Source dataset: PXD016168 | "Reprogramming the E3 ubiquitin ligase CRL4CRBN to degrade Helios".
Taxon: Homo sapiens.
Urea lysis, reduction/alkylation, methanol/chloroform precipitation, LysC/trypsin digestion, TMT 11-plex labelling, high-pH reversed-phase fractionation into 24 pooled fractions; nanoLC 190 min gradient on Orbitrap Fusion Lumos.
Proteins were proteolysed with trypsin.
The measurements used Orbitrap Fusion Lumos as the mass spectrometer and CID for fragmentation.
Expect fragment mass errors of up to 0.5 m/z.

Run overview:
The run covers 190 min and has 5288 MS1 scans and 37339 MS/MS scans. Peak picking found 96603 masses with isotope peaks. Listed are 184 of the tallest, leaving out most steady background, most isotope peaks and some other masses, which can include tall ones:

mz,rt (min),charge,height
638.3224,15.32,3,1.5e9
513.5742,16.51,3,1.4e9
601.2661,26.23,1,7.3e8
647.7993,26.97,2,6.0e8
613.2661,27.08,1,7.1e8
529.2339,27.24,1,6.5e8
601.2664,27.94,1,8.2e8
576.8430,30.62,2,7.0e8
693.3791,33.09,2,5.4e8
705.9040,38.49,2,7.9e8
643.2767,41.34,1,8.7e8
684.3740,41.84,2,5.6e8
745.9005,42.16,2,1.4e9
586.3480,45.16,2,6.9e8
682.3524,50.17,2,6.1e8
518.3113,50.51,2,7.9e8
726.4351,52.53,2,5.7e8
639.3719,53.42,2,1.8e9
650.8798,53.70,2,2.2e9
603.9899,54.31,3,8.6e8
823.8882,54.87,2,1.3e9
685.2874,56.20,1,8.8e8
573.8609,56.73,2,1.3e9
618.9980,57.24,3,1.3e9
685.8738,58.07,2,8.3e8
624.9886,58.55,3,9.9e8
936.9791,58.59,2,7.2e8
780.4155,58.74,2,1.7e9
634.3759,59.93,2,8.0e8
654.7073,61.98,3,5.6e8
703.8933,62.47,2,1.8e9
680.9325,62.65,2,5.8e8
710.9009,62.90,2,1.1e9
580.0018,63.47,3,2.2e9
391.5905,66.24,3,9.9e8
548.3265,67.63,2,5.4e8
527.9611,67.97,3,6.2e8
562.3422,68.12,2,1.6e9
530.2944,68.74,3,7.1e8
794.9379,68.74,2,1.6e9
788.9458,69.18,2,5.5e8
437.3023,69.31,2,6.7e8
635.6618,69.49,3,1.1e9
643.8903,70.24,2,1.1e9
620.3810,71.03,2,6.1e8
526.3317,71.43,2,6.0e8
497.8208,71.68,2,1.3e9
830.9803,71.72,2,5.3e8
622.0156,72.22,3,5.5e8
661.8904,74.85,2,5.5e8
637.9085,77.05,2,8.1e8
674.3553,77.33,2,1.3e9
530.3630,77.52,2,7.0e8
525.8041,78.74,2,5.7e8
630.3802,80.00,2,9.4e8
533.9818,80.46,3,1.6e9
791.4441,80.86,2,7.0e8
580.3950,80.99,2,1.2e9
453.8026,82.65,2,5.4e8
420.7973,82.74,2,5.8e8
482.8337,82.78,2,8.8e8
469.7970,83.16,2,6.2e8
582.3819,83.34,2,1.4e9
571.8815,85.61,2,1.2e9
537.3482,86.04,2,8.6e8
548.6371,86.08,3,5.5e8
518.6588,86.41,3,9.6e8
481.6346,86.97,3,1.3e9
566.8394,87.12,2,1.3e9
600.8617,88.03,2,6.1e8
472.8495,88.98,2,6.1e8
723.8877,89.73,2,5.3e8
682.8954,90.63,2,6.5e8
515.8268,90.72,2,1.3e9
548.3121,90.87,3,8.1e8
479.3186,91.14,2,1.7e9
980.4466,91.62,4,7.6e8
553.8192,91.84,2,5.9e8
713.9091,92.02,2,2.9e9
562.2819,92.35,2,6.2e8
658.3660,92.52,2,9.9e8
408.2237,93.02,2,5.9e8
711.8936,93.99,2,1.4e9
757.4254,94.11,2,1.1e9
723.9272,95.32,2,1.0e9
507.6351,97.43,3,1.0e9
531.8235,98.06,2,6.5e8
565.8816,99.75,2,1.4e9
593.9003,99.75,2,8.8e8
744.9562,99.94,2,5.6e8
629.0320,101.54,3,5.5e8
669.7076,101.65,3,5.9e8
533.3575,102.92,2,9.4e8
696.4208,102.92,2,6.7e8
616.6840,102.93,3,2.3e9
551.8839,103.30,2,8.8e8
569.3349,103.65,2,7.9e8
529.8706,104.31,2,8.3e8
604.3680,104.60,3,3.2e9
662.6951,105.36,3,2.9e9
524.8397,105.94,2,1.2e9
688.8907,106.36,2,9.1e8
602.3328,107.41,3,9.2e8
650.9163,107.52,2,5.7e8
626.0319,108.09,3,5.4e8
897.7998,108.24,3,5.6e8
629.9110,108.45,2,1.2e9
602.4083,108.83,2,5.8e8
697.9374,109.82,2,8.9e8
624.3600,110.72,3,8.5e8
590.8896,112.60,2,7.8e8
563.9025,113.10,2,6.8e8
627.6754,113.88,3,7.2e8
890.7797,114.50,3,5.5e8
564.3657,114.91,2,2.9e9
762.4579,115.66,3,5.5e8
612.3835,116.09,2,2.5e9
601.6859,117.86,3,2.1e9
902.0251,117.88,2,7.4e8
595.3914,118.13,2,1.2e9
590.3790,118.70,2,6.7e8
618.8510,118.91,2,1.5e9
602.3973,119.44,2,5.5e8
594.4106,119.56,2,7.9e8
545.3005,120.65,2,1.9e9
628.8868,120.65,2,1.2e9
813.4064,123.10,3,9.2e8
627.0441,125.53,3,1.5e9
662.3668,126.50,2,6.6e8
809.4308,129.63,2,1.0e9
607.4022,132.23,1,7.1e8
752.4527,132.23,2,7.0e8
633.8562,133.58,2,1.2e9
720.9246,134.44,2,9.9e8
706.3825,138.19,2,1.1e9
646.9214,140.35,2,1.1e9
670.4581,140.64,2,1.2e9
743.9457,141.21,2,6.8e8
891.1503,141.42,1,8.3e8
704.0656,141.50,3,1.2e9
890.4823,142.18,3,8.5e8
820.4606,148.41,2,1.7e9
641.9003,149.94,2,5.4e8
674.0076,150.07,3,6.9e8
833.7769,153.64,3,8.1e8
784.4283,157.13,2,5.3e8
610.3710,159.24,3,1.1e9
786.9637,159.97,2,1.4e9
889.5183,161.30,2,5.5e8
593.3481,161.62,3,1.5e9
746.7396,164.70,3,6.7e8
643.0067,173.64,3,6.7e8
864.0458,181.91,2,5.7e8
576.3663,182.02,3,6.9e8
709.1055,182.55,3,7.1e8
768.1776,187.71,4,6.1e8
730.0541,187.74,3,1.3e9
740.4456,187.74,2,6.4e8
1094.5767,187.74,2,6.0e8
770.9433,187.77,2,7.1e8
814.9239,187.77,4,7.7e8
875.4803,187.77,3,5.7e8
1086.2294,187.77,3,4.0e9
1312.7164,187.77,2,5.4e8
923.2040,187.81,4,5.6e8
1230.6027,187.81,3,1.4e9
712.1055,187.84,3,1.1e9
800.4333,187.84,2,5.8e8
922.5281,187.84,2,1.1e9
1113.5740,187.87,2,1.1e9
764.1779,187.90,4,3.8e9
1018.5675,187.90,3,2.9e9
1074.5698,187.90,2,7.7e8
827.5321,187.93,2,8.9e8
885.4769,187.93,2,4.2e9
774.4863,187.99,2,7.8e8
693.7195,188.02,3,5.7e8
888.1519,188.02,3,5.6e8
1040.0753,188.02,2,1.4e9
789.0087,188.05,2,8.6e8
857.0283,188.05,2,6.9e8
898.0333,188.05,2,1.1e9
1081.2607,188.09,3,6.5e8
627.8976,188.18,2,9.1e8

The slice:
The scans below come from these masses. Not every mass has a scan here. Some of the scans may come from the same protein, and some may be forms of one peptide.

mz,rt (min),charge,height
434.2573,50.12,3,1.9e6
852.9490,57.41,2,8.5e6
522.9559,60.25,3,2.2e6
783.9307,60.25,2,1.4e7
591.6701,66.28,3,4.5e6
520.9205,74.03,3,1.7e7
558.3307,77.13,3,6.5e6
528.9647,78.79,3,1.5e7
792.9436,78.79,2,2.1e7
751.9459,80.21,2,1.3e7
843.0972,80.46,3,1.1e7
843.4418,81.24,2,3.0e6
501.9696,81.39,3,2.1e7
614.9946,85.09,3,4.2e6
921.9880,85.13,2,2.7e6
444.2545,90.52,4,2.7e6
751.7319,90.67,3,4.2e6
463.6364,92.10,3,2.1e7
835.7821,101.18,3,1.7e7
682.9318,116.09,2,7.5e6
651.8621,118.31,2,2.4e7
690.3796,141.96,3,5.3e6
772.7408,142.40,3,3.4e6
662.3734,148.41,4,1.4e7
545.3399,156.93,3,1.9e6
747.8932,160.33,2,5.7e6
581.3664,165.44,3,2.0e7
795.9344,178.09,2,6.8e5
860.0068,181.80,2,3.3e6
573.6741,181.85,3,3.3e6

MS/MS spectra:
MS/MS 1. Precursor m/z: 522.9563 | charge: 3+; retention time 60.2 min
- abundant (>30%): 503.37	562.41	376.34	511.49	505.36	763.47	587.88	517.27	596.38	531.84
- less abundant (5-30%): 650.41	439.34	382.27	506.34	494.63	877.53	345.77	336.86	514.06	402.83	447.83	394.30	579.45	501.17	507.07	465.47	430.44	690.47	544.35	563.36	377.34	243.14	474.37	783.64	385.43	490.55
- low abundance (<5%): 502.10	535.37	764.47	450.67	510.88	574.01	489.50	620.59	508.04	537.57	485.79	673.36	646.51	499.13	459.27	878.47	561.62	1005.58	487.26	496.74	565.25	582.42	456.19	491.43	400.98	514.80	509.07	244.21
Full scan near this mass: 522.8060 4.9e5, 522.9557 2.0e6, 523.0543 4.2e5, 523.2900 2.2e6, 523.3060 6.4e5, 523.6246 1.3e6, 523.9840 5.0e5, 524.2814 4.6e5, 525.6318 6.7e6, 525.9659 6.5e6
Explained peaks: y1 376.34 | y2 505.36 | y3 562.41 | y4 690.47 | y4++ 345.77 | y5++ 402.83 | y6++ 459.27 | b3 535.37 | b4 650.41 | b5 763.47 | b5++ 382.27 | b6 877.53 | b6++ 439.34 | b7 1005.58 | b7++ 503.37 | b8++ 531.84 | y3-H2O 544.35 | b6-H2O++ 430.44 | y2 iso1 506.34 | y3 iso1 563.36 | b5 iso1 764.47 | b6 iso1 878.47
Leading candidate: (tmt)-FGTDLNQGEK(tmt)
Probability: 0.99
Source protein: Striatin-4 (STRN4, Q9NRL3)

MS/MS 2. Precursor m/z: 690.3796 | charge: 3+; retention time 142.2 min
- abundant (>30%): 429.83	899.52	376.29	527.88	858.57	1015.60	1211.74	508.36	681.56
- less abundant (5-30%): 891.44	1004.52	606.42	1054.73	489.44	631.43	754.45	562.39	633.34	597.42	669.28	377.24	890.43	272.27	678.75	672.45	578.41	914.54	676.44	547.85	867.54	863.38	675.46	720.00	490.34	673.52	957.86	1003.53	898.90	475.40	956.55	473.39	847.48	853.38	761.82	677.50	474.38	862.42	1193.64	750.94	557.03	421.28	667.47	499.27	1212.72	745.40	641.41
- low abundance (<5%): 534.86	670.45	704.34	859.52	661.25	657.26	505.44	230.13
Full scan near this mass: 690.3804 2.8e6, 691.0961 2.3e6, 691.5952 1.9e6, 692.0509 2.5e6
Explained peaks: y1 376.29 | y2 505.44 | y3 562.39 | y4 633.34 | y6 858.57 | y6++ 429.83 | y8 1054.73 | y8++ 527.88 | y9++ 578.41 | y11++ 720.00 | b3 631.43 | b5 914.54 | b6 1015.60 | b6++ 508.36 | b7++ 557.03 | b8 1211.74 | b8++ 606.42 | b11++ 754.45 | b13++ 847.48 | b7-H2O++ 547.85 | b8-H2O 1193.64 | b8-H2O++ 597.42 | b11-H2O++ 745.40 | a2 475.40 | y1 iso1 377.24 | y6 iso1 859.52 | b8 iso1 1212.72
Leading candidate: (tmt)-SWQPWTPVPQAGEK(tmt)
Probability: 0.99
Source protein: Pleckstrin homology domain-containing family A member 2 (PLEKHA2, Q9HB19)

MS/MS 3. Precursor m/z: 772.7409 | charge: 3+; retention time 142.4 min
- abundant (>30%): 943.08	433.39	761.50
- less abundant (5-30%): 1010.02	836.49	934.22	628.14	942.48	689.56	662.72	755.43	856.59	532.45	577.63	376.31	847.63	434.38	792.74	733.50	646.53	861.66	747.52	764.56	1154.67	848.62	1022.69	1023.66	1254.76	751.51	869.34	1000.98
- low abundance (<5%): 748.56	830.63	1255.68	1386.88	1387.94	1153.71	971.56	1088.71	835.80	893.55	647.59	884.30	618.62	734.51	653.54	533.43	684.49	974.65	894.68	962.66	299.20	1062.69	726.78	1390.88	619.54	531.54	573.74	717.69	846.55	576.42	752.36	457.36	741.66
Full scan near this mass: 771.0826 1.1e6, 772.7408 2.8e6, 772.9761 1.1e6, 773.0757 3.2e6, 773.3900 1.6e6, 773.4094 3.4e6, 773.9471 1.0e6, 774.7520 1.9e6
Explained peaks: y1 376.31 | y2 433.39 | y3 532.45 | y4 646.53 | y5 733.50 | y6 847.63 | y8 1062.69 | b5 747.52 | b7 1022.69 | b8 1153.71 | b8++ 577.63 | b9 1254.76 | b9++ 628.14 | b12++ 792.74 | b15++ 942.48 | y6-NH3 830.63 | y2 iso1 434.38 | y3 iso1 533.43 | y4 iso1 647.59 | y5 iso1 734.51 | y6 iso1 848.62 | b9 iso1 1255.68
Leading candidate: (tmt)-VAFAEFQMTSQNSNVGK(tmt)
Probability: 0.99
Source protein: Erythroid differentiation-related factor 1 (EDRF1, Q3B7T1)

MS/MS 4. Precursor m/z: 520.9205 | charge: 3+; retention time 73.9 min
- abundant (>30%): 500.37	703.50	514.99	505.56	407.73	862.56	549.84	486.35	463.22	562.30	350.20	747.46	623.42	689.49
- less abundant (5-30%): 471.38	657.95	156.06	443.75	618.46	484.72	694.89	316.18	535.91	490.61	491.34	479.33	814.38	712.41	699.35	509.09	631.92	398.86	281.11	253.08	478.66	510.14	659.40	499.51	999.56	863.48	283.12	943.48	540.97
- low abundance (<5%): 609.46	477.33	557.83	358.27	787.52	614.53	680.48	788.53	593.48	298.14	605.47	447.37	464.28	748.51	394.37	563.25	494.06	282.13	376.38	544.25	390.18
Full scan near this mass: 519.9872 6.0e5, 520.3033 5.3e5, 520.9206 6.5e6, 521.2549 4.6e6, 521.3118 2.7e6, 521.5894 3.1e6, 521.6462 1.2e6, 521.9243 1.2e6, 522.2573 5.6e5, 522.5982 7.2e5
Explained peaks: y1 156.06 | y2 316.18 | y3 463.22 | y4 562.30 | y5 699.35 | y5++ 350.20 | y6 814.38 | y6++ 407.73 | y7 943.48 | b1 358.27 | b2 471.38 | b3 618.46 | b4 747.46 | b5 862.56 | b6 999.56 | b6++ 500.37 | b7++ 549.84 | b8++ 623.42 | b9++ 703.50 | y2-H2O 298.14 | y4-H2O 544.25 | b6-H2O++ 491.34 | precursor-H2O+++ 514.99 | y3 iso1 464.28 | y4 iso1 563.25 | b4 iso1 748.51 | b5 iso1 863.48
Leading candidate: (tmt)-QIFEDHVFC(cam)H
Probability: 0.99
Source protein: Calcium-binding and coiled-coil domain-containing protein 2 (CALCOCO2, Q13137)

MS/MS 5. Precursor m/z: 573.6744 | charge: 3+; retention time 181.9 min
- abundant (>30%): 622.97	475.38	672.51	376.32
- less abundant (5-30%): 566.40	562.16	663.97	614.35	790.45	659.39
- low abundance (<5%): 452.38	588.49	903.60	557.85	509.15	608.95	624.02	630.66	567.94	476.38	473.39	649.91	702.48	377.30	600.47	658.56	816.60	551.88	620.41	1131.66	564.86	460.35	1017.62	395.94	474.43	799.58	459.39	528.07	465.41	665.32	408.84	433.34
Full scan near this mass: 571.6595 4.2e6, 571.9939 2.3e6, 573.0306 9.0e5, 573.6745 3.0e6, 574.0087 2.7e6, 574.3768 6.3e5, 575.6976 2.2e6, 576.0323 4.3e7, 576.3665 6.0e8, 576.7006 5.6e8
Explained peaks: y1 376.32 | y2 475.38 | y3 588.49 | y4 702.48 | y5 816.60 | b4 659.39 | b5 790.45 | b6 903.60 | b6++ 452.38 | b7 1017.62 | b8 1131.66 | b8++ 566.40 | b9++ 622.97 | b10++ 672.51 | y1 iso1 377.30 | y2 iso1 476.38
Leading candidate: (tmt)-C(cam)GLVMLNNLVK(tmt)
Probability: 0.99
Source protein: Intermembrane lipid transfer protein VPS13A (VPS13A, Q96RL7)

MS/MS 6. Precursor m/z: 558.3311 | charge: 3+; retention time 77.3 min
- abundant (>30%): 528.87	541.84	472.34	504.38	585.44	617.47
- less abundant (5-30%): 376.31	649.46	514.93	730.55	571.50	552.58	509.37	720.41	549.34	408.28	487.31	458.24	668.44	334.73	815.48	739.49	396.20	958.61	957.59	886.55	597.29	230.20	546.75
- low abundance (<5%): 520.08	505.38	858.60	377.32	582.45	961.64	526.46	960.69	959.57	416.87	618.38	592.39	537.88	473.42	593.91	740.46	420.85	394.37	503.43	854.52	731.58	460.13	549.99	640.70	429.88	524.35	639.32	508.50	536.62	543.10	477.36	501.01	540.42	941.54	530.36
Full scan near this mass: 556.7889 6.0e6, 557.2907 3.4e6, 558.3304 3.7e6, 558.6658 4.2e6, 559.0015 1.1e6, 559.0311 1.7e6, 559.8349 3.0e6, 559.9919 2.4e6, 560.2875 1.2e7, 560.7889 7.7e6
Explained peaks: y1 376.31 | y2 504.38 | y3 617.47 | y4 730.55 | y5 858.60 | y5++ 429.88 | y6++ 503.43 | b3 597.29 | b4 668.44 | b5 815.48 | b5++ 408.28 | b6++ 472.34 | b7++ 528.87 | b8++ 585.44 | b9++ 649.46 | y2-NH3 487.31 | precursor-H2O+++ 552.58 | y1 iso1 377.32 | y2 iso1 505.38 | y3 iso1 618.38 | y4 iso1 731.58
Leading candidate: (tmt)-TEHAFQLIQK(tmt)
Probability: 0.99
Source protein: Erythroid differentiation-related factor 1 (EDRF1, Q3B7T1)

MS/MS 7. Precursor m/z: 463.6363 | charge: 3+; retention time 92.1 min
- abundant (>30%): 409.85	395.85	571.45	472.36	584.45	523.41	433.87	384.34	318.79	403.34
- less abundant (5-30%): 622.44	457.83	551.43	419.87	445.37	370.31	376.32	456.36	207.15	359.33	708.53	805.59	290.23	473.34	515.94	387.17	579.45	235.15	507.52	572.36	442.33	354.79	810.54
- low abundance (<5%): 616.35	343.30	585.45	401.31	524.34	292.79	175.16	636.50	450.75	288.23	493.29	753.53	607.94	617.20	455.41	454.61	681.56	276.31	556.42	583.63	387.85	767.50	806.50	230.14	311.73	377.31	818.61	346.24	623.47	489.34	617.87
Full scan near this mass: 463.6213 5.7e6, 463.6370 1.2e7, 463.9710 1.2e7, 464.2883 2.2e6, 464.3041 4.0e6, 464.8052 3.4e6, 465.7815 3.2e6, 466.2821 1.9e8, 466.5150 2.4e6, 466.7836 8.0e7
Explained peaks: y1 175.16 | y2 288.23 | y3 359.33 | y4 472.36 | y5 571.45 | y6 708.53 | y6++ 354.79 | y7 805.59 | y7++ 403.34 | b1 343.30 | b2 456.36 | b3 584.45 | b4 681.56 | b5 818.61 | b5++ 409.85 | b7++ 515.94 | b8++ 551.43 | b9++ 607.94 | y4-NH3 455.41 | a3 556.42 | precursor-H2O+++ 457.83 | y4 iso1 473.34 | y5 iso1 572.36 | b3 iso1 585.45 | y7 iso1 806.50
Leading candidate: (tmt)-ILQPHVIALR
Probability: 0.99
Source protein: Intermembrane lipid transfer protein VPS13A (VPS13A, Q96RL7)

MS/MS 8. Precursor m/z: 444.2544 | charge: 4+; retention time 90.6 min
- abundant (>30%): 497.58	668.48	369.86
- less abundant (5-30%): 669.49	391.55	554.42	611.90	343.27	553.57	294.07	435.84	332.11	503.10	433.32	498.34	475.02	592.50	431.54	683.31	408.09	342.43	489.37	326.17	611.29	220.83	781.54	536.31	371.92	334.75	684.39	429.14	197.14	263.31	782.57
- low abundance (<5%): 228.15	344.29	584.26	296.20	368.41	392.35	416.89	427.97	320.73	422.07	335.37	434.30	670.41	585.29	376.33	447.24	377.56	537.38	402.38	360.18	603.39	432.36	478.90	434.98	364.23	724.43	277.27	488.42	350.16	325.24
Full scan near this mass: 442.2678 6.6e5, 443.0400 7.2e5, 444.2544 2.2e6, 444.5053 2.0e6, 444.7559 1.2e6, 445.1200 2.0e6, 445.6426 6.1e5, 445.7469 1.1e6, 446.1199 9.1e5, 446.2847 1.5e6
Explained peaks: y3 350.16 | y4 447.24 | y5 584.26 | y6 683.31 | y8+++ 294.07 | y9++ 497.58 | y10+++ 369.86 | b1 343.27 | b4 668.48 | y9+++ or y3-H2O 332.11 | y7++ or b5++ 391.55 | b3 or y10++ 553.57 | b4 iso1 669.49
Leading candidate: (tmt)-LPLDINPVVHPHGH
Probability: 0.99
Source protein: Tubulin--tyrosine ligase-like protein 12 (TTLL12, Q14166)

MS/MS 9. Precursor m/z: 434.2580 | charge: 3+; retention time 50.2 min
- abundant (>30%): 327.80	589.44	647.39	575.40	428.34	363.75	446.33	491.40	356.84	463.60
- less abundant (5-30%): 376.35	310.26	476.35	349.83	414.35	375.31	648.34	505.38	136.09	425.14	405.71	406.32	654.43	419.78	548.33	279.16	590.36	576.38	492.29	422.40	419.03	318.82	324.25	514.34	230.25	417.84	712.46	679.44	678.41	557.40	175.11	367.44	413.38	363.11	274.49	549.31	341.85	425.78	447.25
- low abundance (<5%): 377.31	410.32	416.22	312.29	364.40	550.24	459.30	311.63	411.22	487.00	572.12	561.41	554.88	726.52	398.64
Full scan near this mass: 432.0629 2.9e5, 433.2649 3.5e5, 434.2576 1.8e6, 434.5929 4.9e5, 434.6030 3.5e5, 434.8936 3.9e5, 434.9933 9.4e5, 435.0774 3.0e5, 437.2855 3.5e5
Explained peaks: y1 175.11 | y3 375.31 | y4 446.33 | y5 575.40 | y6 712.46 | y6++ 356.84 | y7++ 413.38 | y8++ 487.00 | b2 476.35 | b3 589.44 | b4 726.52 | b4++ 363.75 | b6++ 463.60 | b7++ 514.34 | y5-H2O++ 279.16 | b7-H2O++ 505.38 | a3 561.41 | y4 iso1 447.25 | y5 iso1 576.38 | b3 iso1 590.36
Leading candidate: (tmt)-VFLHEATVR
Probability: 0.99
Source protein: Sterol regulatory element-binding protein 2 (SREBF2, Q12772)

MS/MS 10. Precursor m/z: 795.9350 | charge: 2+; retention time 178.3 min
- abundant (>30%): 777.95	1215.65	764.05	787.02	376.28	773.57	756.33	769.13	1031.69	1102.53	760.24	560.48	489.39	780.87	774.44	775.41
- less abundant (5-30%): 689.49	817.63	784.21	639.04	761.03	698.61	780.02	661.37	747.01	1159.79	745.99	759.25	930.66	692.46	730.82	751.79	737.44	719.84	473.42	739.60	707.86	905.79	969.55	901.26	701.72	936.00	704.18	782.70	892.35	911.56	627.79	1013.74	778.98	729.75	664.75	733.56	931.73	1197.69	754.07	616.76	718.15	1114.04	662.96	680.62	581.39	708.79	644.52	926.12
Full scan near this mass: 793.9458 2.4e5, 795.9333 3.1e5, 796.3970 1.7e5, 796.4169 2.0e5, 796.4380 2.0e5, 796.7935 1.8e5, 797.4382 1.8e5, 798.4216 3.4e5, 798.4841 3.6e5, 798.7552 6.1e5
Explained peaks: y1 376.28 | y2 489.39 | y3 560.48 | y4 689.49 | y5 817.63 | y6 930.66 | y7 1031.69 | y8 1159.79 | y10++ 701.72 | b5 661.37 | b9 1102.53 | b10 1215.65 | b10-H2O 1197.69 | precursor-H2O++ 787.02 | y6 iso1 931.73
Leading candidate: (ac)-M(ox)ELQTLQEALK(tmt)
Probability: 0.99
Source protein: PHD finger protein 21A (PHF21A, Q96BD5)

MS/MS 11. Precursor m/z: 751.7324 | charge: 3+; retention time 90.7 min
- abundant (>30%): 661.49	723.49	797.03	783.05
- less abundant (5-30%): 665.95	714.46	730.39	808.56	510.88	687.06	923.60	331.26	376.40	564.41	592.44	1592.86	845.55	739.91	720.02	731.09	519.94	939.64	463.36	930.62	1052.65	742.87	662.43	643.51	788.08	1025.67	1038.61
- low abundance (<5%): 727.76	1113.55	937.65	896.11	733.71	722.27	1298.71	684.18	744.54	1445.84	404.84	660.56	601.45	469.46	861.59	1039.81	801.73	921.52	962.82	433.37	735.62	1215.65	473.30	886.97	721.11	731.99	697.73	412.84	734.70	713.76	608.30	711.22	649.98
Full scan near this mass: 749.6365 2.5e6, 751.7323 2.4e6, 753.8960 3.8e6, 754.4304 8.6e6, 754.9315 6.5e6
Explained peaks: y1 376.40 | y2 463.36 | y3 564.41 | y4 661.49 | y4++ 331.26 | y5 808.56 | y5++ 404.84 | y6 923.60 | y7 1052.65 | y8 1215.65 | y8++ 608.30 | b5++ 412.84 | b6 937.65 | b6++ 469.46 | b7 1038.61 | b7++ 519.94 | b8++ 601.45 | b9++ 665.95 | b10 1445.84 | b10++ 723.49 | b11 1592.86 | b11++ 797.03 | b12++ 845.55 | b13++ 896.11 | b14++ 939.64 | y4-H2O 643.51 | y9-H2O 1298.71 | b7-H2O++ 510.88 | b10-H2O++ 714.46 | b14-H2O++ 930.62 | b8-H2O++ or b3-NH3 592.44 | y4 iso1 662.43 | b7 iso1 1039.81
Leading candidate: (tmt)-IHETNLTYEDFPTSK(tmt)
Probability: 0.99
Source protein: E3 ubiquitin-protein ligase TRIM62 (TRIM62, Q9BVG3)

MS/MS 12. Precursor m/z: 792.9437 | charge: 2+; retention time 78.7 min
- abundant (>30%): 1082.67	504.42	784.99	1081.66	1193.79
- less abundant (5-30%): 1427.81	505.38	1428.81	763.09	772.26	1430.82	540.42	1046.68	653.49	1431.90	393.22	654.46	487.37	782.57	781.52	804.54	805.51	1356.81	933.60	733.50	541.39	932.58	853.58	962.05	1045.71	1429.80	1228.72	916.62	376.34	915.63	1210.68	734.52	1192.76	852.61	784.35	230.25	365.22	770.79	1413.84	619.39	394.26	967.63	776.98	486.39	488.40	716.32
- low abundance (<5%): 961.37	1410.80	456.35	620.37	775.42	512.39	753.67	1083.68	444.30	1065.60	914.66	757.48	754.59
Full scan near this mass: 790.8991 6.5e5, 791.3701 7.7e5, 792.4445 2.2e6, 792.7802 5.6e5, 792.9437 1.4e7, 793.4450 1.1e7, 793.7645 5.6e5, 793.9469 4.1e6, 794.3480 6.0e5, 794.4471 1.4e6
Explained peaks: y1 376.34 | y2 504.42 | y3 619.39 | y4 733.50 | y5 804.54 | y6 932.58 | y7 1045.71 | y8 1192.76 | b1 393.22 | b2 540.42 | b3 653.49 | b4 781.52 | b5 852.61 | b7 1081.66 | y2-H2O 486.39 | y2-NH3 487.37 | y6-H2O 914.66 | y6-NH3 915.63 | a1 365.22 | a2 512.39 | precursor-H2O++ 784.35 | b1 iso1 394.26 | y2-NH3 iso1 488.40 | y2 iso1 505.38
Leading candidate: (tmt)-YFLQANDQK(tmt)
Probability: 0.99
Source protein: Pleckstrin homology domain-containing family A member 2 (PLEKHA2, Q9HB19)

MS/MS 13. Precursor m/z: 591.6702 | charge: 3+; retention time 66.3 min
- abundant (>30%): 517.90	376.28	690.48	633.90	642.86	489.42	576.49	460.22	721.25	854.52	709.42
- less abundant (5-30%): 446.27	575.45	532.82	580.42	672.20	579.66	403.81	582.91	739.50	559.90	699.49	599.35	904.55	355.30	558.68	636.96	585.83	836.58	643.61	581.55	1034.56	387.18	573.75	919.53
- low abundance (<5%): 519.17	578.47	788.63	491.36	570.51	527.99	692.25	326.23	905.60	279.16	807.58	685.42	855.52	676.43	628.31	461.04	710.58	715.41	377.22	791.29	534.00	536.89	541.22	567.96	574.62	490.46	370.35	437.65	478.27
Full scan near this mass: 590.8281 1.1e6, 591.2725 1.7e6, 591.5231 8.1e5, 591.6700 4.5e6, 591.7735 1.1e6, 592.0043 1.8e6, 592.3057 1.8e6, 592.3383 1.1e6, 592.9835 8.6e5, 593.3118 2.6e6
Explained peaks: y1 376.28 | y2 489.42 | y3 576.49 | y4 739.50 | y5 854.52 | y7++ 532.82 | b4 709.42 | b4++ 355.30 | b5++ 403.81 | b6 919.53 | b6++ 460.22 | b7 1034.56 | b7++ 517.90 | b8++ 599.35 | b9++ 642.86 | b10++ 699.49 | b9-H2O++ 633.90 | b10-H2O++ 690.48 | y1 iso1 377.22 | y2 iso1 490.46 | b4 iso1 710.58 | y5 iso1 855.52
Leading candidate: (tmt)-HVDQPIDYSLK(tmt)
Probability: 0.99
Source protein: Adenomatous polyposis coli protein (APC, P25054)

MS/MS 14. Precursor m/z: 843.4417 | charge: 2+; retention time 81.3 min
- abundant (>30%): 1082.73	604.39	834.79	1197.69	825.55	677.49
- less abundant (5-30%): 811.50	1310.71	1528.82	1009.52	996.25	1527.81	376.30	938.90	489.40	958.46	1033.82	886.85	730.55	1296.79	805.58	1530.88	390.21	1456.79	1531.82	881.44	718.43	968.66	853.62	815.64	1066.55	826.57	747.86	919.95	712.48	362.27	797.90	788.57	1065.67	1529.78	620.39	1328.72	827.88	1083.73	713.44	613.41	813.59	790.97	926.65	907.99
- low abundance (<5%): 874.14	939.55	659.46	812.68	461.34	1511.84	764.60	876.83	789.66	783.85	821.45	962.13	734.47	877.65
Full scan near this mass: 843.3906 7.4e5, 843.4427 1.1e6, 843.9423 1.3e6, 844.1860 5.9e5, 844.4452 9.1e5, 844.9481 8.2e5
Explained peaks: y1 376.30 | y3 620.39 | y4 677.49 | y5 805.58 | y6 968.66 | y7 1082.73 | y8 1197.69 | y9 1296.79 | b1 390.21 | b3 604.39 | b4 718.43 | b5 881.44 | b6 1009.52 | b7 1066.55 | b9 1310.71 | y4-H2O 659.46 | y5-NH3 788.57 | y7-NH3 1065.67 | a1 362.27 | a2 461.34 | b2 or y2 489.40 | precursor-H2O++ 834.79 | y5-NH3 iso1 789.66 | y7 iso1 1083.73
Leading candidate: (tmt)-C(cam)VN(deam)NYQGMLK(tmt)
Probability: 0.95
Source protein: TIP41-like protein (TIPRL, O75663)

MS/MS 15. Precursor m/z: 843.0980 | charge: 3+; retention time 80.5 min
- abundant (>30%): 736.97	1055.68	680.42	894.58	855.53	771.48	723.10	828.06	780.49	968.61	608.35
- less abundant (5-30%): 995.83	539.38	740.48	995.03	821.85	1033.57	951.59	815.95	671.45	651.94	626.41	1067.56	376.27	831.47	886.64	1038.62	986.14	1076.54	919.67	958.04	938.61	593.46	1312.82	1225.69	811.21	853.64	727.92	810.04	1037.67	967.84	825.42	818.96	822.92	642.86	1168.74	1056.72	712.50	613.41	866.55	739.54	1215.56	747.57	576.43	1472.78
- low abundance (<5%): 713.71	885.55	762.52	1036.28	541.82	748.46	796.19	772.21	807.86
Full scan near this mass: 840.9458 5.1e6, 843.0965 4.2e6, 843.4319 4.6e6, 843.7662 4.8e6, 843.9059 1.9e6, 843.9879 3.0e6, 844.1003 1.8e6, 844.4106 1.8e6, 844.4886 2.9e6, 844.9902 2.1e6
Explained peaks: y1 376.27 | y2 539.38 | y3 626.41 | y4 740.48 | y5 855.53 | y6 968.61 | y7 1055.68 | y8 1168.74 | y9 1225.69 | y9++ 613.41 | y10 1312.82 | y13++ 831.47 | b3 593.46 | b6 866.55 | b9 1215.56 | b9++ 608.35 | b10++ 651.94 | b11++ 680.42 | b12 1472.78 | b12++ 736.97 | b13++ 780.49 | b15++ 894.58 | b17++ 995.03 | b18++ 1076.54 | y7-H2O 1037.67 | y7-NH3 1038.62 | b10-H2O++ 642.86 | b11-H2O++ 671.45 | b12-H2O++ 727.92 | b13-H2O++ 771.48 | b14-H2O++ 828.06 | b15-H2O++ 885.55 | b17-H2O++ 986.14 | b18-H2O++ 1067.56 | b16++ or y6-NH3 951.59 | y7 iso1 1056.72
Leading candidate: (tmt)-IIHGSESM(ox)DSGISLDNSYK(tmt)
Probability: 0.99
Source protein: Caspase-3 (CASP3, P42574)

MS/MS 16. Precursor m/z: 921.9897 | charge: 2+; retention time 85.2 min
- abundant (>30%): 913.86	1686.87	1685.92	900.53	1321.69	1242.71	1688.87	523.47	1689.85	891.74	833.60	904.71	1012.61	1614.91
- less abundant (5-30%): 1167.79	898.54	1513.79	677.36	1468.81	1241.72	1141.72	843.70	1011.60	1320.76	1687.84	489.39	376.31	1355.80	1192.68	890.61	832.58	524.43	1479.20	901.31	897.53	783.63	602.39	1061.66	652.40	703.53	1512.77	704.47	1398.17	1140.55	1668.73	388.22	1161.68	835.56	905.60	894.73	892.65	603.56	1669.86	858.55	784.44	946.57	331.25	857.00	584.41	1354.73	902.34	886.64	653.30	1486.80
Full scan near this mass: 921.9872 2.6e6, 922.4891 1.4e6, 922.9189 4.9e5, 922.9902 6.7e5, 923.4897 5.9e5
Explained peaks: y1 376.31 | y2 523.47 | y3 652.40 | y4 783.63 | y5 897.53 | y6 1011.60 | y7 1140.55 | y8 1241.72 | y9 1354.73 | y11 1512.77 | b1 331.25 | b2 388.22 | b3 489.39 | b4 602.39 | b5 703.53 | b6 832.58 | b7 946.57 | b10 1320.76 | b4-H2O 584.41
Leading candidate: (tmt)-TGTLTENNMEFK(tmt)
Probability: 0.99
Source protein: Phospholipid-transporting ATPase IH (ATP11A, P98196)

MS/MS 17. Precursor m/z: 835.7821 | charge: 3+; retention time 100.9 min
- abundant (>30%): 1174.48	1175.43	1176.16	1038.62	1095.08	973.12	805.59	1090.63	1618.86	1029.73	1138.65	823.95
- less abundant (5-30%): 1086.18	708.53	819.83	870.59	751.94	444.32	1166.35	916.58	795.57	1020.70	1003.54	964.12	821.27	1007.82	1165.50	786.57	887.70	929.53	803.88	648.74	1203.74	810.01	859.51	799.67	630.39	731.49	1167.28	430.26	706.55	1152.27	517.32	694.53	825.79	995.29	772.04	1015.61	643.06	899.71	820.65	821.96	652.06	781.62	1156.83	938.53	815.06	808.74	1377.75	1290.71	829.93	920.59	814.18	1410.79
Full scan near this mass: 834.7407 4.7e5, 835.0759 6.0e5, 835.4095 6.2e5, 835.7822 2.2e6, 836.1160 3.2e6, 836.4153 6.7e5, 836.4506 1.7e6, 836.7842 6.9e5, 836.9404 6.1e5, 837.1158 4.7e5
Explained peaks: y7 859.51 | y8 916.58 | y9 1003.54 | y10 1090.63 | y11 1203.74 | y12 1290.71 | y13 1377.75 | y16 1618.86 | y16++ 810.01 | y18++ 938.53 | y19++ 995.29 | y20++ 1038.62 | y21++ 1095.08 | b3 517.32 | b5 731.49 | b6 887.70 | b6++ 444.32 | b11++ 652.06 | b12++ 708.53 | b13++ 751.94 | b14++ 795.57 | b15++ 823.95 | b18++ 973.12 | b19++ 1029.73 | b21++ 1166.35 | b6-NH3 870.59 | b11-H2O++ 643.06 | b14-H2O++ 786.57 | b15-H2O++ 815.06 | b17-H2O++ 920.59 | b18-H2O++ 964.12 | b19-H2O++ 1020.70 | b2 or y3-H2O 430.26 | b4 or y5-H2O 630.39 | b17++ or y18-H2O++ 929.53 | b20++ or y21-H2O++ 1086.18 | precursor-H2O+++ 829.93
Leading candidate: (tmt)-SISLTRPGSSSLSSGPNSILC(cam)R
Probability: 0.99
Source protein: Pleckstrin homology domain-containing family A member 2 (PLEKHA2, Q9HB19)

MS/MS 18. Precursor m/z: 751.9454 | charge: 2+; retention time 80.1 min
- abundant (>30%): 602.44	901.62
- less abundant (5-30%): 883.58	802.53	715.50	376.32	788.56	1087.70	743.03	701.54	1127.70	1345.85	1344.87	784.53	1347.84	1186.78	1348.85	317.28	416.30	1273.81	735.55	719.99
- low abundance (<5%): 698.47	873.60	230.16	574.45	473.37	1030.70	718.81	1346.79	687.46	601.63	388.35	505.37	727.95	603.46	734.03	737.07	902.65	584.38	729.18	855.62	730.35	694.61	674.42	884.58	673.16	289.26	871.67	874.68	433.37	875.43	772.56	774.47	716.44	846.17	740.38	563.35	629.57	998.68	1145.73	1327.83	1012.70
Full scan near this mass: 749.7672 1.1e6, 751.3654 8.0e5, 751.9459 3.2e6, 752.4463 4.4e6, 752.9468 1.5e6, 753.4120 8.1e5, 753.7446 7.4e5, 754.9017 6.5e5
Explained peaks: y1 376.32 | y2 505.37 | y4 701.54 | y5 788.56 | y6 901.62 | y7 1030.70 | y8 1087.70 | y9 1186.78 | b1 317.28 | b2 416.30 | b3 473.37 | b5 715.50 | b6 802.53 | b8 998.68 | b9 1127.70 | b5-NH3 698.47 | b6-H2O 784.53 | a2 388.35 | a4 574.45 | a5 687.46 | a7 873.60 | y3 or b4 602.44 | b7-H2O or y6-H2O 883.58 | precursor-H2O++ 743.03 | b5 iso1 716.44 | y6 iso1 902.65
Leading candidate: (tmt)-SVGELSVPEK(tmt)
Probability: 0.99
Source protein: Erythroid differentiation-related factor 1 (EDRF1, Q3B7T1)

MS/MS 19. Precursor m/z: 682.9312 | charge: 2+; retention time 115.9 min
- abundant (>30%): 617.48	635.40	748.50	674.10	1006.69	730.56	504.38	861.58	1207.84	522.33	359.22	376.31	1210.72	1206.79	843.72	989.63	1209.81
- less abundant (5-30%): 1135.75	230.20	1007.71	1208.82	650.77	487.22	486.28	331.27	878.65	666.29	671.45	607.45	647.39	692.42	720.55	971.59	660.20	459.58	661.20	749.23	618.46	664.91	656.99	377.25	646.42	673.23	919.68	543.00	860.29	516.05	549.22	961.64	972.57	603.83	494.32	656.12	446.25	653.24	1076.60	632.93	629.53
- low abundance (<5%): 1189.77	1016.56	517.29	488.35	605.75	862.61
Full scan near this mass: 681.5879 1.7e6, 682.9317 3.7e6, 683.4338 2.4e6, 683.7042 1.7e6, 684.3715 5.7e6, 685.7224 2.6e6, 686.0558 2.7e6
Explained peaks: y1 376.31 | y2 504.38 | y3 617.48 | y4 730.56 | y5 843.72 | y6 1006.69 | b1 359.22 | b2 522.33 | b3 635.40 | b4 748.50 | b5 861.58 | b6 989.63 | y2-H2O 486.28 | b6-H2O 971.59 | a1 331.27 | a2 494.32 | a3 607.45 | a6 961.64 | precursor-H2O++ 674.10 | y1 iso1 377.25 | y3 iso1 618.46 | b5 iso1 862.61 | y6 iso1 1007.71
Leading candidate: (tmt)-EYLILQK(tmt)
Probability: 0.99
Source protein: RWD domain-containing protein 3 (RWDD3, Q9Y3V2)

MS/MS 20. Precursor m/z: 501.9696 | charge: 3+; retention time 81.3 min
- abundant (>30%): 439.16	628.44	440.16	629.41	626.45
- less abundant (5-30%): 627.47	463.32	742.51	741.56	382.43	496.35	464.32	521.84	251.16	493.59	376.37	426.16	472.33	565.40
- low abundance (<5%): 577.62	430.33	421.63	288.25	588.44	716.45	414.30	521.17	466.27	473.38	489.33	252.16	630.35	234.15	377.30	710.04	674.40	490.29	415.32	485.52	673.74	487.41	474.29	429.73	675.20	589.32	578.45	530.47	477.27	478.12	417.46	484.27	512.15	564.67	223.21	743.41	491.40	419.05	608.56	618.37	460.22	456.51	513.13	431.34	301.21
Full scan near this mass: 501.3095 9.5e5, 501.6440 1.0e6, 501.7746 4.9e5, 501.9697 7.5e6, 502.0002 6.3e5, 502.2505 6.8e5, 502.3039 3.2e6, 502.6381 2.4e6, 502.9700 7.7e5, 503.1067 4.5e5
Explained peaks: y1 376.37 | y2 463.32 | y3 626.45 | y4++ 382.43 | y5++ 439.16 | y8++ 588.44 | b4 628.44 | b5 741.56 | a2 414.30 | y1 iso1 377.30 | y2 iso1 464.32
Leading candidate: (tmt)-VLADLHYSK(tmt)
Probability: 0.99
Source protein: Erythroid differentiation-related factor 1 (EDRF1, Q3B7T1)

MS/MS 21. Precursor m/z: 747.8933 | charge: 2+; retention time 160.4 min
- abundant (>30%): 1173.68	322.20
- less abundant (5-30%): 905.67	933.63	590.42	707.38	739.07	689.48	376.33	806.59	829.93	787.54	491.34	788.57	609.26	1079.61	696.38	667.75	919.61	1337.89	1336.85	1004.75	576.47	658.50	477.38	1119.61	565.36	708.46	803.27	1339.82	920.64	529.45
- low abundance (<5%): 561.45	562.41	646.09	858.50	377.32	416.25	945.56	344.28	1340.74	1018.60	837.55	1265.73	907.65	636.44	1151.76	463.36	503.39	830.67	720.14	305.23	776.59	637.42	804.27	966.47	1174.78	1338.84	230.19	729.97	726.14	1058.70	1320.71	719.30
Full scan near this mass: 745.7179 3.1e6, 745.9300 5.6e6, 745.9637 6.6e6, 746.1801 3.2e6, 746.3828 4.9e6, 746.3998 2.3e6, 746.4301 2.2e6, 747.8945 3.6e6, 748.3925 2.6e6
Explained peaks: y2 322.20 | y7 837.55 | y8 966.47 | y9 1079.61 | b1 416.25 | b2 529.45 | b3 658.50 | b4 787.54 | b5 858.50 | b6 945.56 | b7 1058.70 | b8 1173.68 | b9 1320.71 | y2-NH3 305.23 | precursor-H2O++ 739.07 | b8 iso1 1174.78
Leading candidate: (tmt)-WLEEASIDFR
Probability: 0.99
Source protein: S-adenosyl-L-methionine-dependent tRNA 4-demethylwyosine synthase TYW1B (TYW1B, Q6NUM6) (or a close relative)

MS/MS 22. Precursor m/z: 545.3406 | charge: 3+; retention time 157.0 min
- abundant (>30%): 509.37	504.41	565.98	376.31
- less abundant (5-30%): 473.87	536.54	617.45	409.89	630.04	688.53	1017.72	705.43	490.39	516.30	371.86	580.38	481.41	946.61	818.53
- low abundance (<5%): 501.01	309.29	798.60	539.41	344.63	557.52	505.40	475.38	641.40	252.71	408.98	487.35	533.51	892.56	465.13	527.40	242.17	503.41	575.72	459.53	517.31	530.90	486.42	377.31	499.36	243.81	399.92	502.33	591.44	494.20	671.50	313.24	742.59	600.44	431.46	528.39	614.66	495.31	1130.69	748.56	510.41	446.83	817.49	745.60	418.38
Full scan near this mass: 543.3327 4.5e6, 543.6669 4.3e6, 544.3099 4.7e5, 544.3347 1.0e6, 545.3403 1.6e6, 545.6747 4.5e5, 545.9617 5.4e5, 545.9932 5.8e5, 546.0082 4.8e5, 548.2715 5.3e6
Explained peaks: y1 376.31 | y2 504.41 | y2++ 252.71 | y3 617.45 | y3++ 309.29 | y4 688.53 | y5++ 408.98 | b2 490.39 | b4 705.43 | b5 818.53 | b5++ 409.89 | b6 946.61 | b6++ 473.87 | b7 1017.72 | b7++ 509.37 | b8 1130.69 | b8++ 565.98 | b9++ 630.04 | y2-H2O 486.42 | y2-NH3 487.35 | y4-NH3 671.50 | y2 iso1 505.40
Leading candidate: (tmt)-FISQLQALQK(tmt)
Probability: 0.99
Source protein: S-adenosyl-L-methionine-dependent tRNA 4-demethylwyosine synthase TYW1B (TYW1B, Q6NUM6) (or a close relative)

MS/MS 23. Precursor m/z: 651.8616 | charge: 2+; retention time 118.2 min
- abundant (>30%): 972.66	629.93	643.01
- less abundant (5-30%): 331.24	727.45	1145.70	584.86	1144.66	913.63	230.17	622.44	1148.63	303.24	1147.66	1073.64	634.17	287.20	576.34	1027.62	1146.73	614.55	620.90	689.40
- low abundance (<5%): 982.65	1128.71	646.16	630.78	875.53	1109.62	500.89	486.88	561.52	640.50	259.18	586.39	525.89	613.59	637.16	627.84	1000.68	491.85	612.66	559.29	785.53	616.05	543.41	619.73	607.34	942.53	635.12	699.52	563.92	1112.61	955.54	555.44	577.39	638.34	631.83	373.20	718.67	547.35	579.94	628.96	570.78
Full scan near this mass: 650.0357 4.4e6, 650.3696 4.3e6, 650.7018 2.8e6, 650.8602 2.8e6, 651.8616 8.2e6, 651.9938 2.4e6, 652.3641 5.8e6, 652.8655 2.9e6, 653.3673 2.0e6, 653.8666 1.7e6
Explained peaks: y4 576.34 | y5 689.40 | y6 875.53 | y7 972.66 | y7++ 486.88 | b1 331.24 | b3 614.55 | b4 727.45 | b5 913.63 | b6 1027.62 | b7 1128.71 | y2-NH3 259.18 | y3-NH3 373.20 | y4-NH3 559.29 | y7-NH3 955.54 | a1 303.24 | a3 586.39 | a4 699.52 | precursor-H2O++ 643.01 | y4 iso1 577.39
Leading candidate: (tmt)-TPWLWNTR
Probability: 0.99
Source protein: Ceramide synthase 6 (CERS6, Q6ZMG9)

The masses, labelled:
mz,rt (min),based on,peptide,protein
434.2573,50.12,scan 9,(tmt)-VFLHEATVR,SREBF2
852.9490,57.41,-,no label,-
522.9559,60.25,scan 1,(tmt)-FGTDLNQGEK(tmt),STRN4
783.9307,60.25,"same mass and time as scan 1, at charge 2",(tmt)-FGTDLNQGEK(tmt),STRN4
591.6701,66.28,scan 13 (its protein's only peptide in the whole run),(tmt)-HVDQPIDYSLK(tmt),APC (rests on one peptide)
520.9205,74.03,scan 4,(tmt)-QIFEDHVFC(cam)H,CALCOCO2
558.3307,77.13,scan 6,(tmt)-TEHAFQLIQK(tmt),EDRF1
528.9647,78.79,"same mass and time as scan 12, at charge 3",(tmt)-YFLQANDQK(tmt),PLEKHA2
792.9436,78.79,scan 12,(tmt)-YFLQANDQK(tmt),PLEKHA2
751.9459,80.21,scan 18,(tmt)-SVGELSVPEK(tmt),EDRF1
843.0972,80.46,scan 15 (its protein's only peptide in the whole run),(tmt)-IIHGSESM(ox)DSGISLDNSYK(tmt),CASP3 (rests on one peptide)
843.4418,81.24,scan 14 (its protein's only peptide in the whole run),(tmt)-C(cam)VN(deam)NYQGMLK(tmt),TIPRL (rests on one peptide)
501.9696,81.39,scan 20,(tmt)-VLADLHYSK(tmt),EDRF1
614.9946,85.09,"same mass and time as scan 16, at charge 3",(tmt)-TGTLTENNMEFK(tmt),ATP11A
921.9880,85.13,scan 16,(tmt)-TGTLTENNMEFK(tmt),ATP11A
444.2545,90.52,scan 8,(tmt)-LPLDINPVVHPHGH,TTLL12
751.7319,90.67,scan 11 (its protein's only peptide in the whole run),(tmt)-IHETNLTYEDFPTSK(tmt),TRIM62 (rests on one peptide)
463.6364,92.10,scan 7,(tmt)-ILQPHVIALR,VPS13A
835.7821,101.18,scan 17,(tmt)-SISLTRPGSSSLSSGPNSILC(cam)R,PLEKHA2
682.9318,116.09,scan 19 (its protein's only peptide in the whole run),(tmt)-EYLILQK(tmt),RWDD3 (rests on one peptide)
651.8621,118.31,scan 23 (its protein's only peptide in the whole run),(tmt)-TPWLWNTR,CERS6 (rests on one peptide)
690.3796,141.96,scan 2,(tmt)-SWQPWTPVPQAGEK(tmt),PLEKHA2
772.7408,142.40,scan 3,(tmt)-VAFAEFQMTSQNSNVGK(tmt),EDRF1
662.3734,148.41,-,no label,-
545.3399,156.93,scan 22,(tmt)-FISQLQALQK(tmt),TYW1B (or a close relative)
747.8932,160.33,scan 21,(tmt)-WLEEASIDFR,TYW1B (or a close relative)
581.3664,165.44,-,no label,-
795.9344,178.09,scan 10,(ac)-M(ox)ELQTLQEALK(tmt),PHF21A
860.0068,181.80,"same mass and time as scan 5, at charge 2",(tmt)-C(cam)GLVMLNNLVK(tmt),VPS13A
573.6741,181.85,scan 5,(tmt)-C(cam)GLVMLNNLVK(tmt),VPS13A

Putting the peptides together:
- Scans 2, 12 and 17: 3 peptides of Pleckstrin homology domain-containing family A member 2 (PLEKHA2, Q9HB19). These scans cover residues 91-99, 312-333 and 353-366 of its 425 residues.
- Scans 3, 6, 18 and 20: 4 peptides of Erythroid differentiation-related factor 1 (EDRF1, Q3B7T1). These scans cover residues 569-578, 1053-1061, 1084-1100 and 1114-1123 of its 1238 residues.
- Scans 5 and 7: 2 peptides of Intermembrane lipid transfer protein VPS13A (VPS13A, Q96RL7). These scans cover residues 1848-1858 and 2614-2623 of its 3174 residues.
- Scans 21 and 22: 2 peptides of S-adenosyl-L-methionine-dependent tRNA 4-demethylwyosine synthase TYW1B (TYW1B, Q6NUM6). These scans cover residues 108-117 and 190-199 of its 668 residues. Each could also come from a close relative.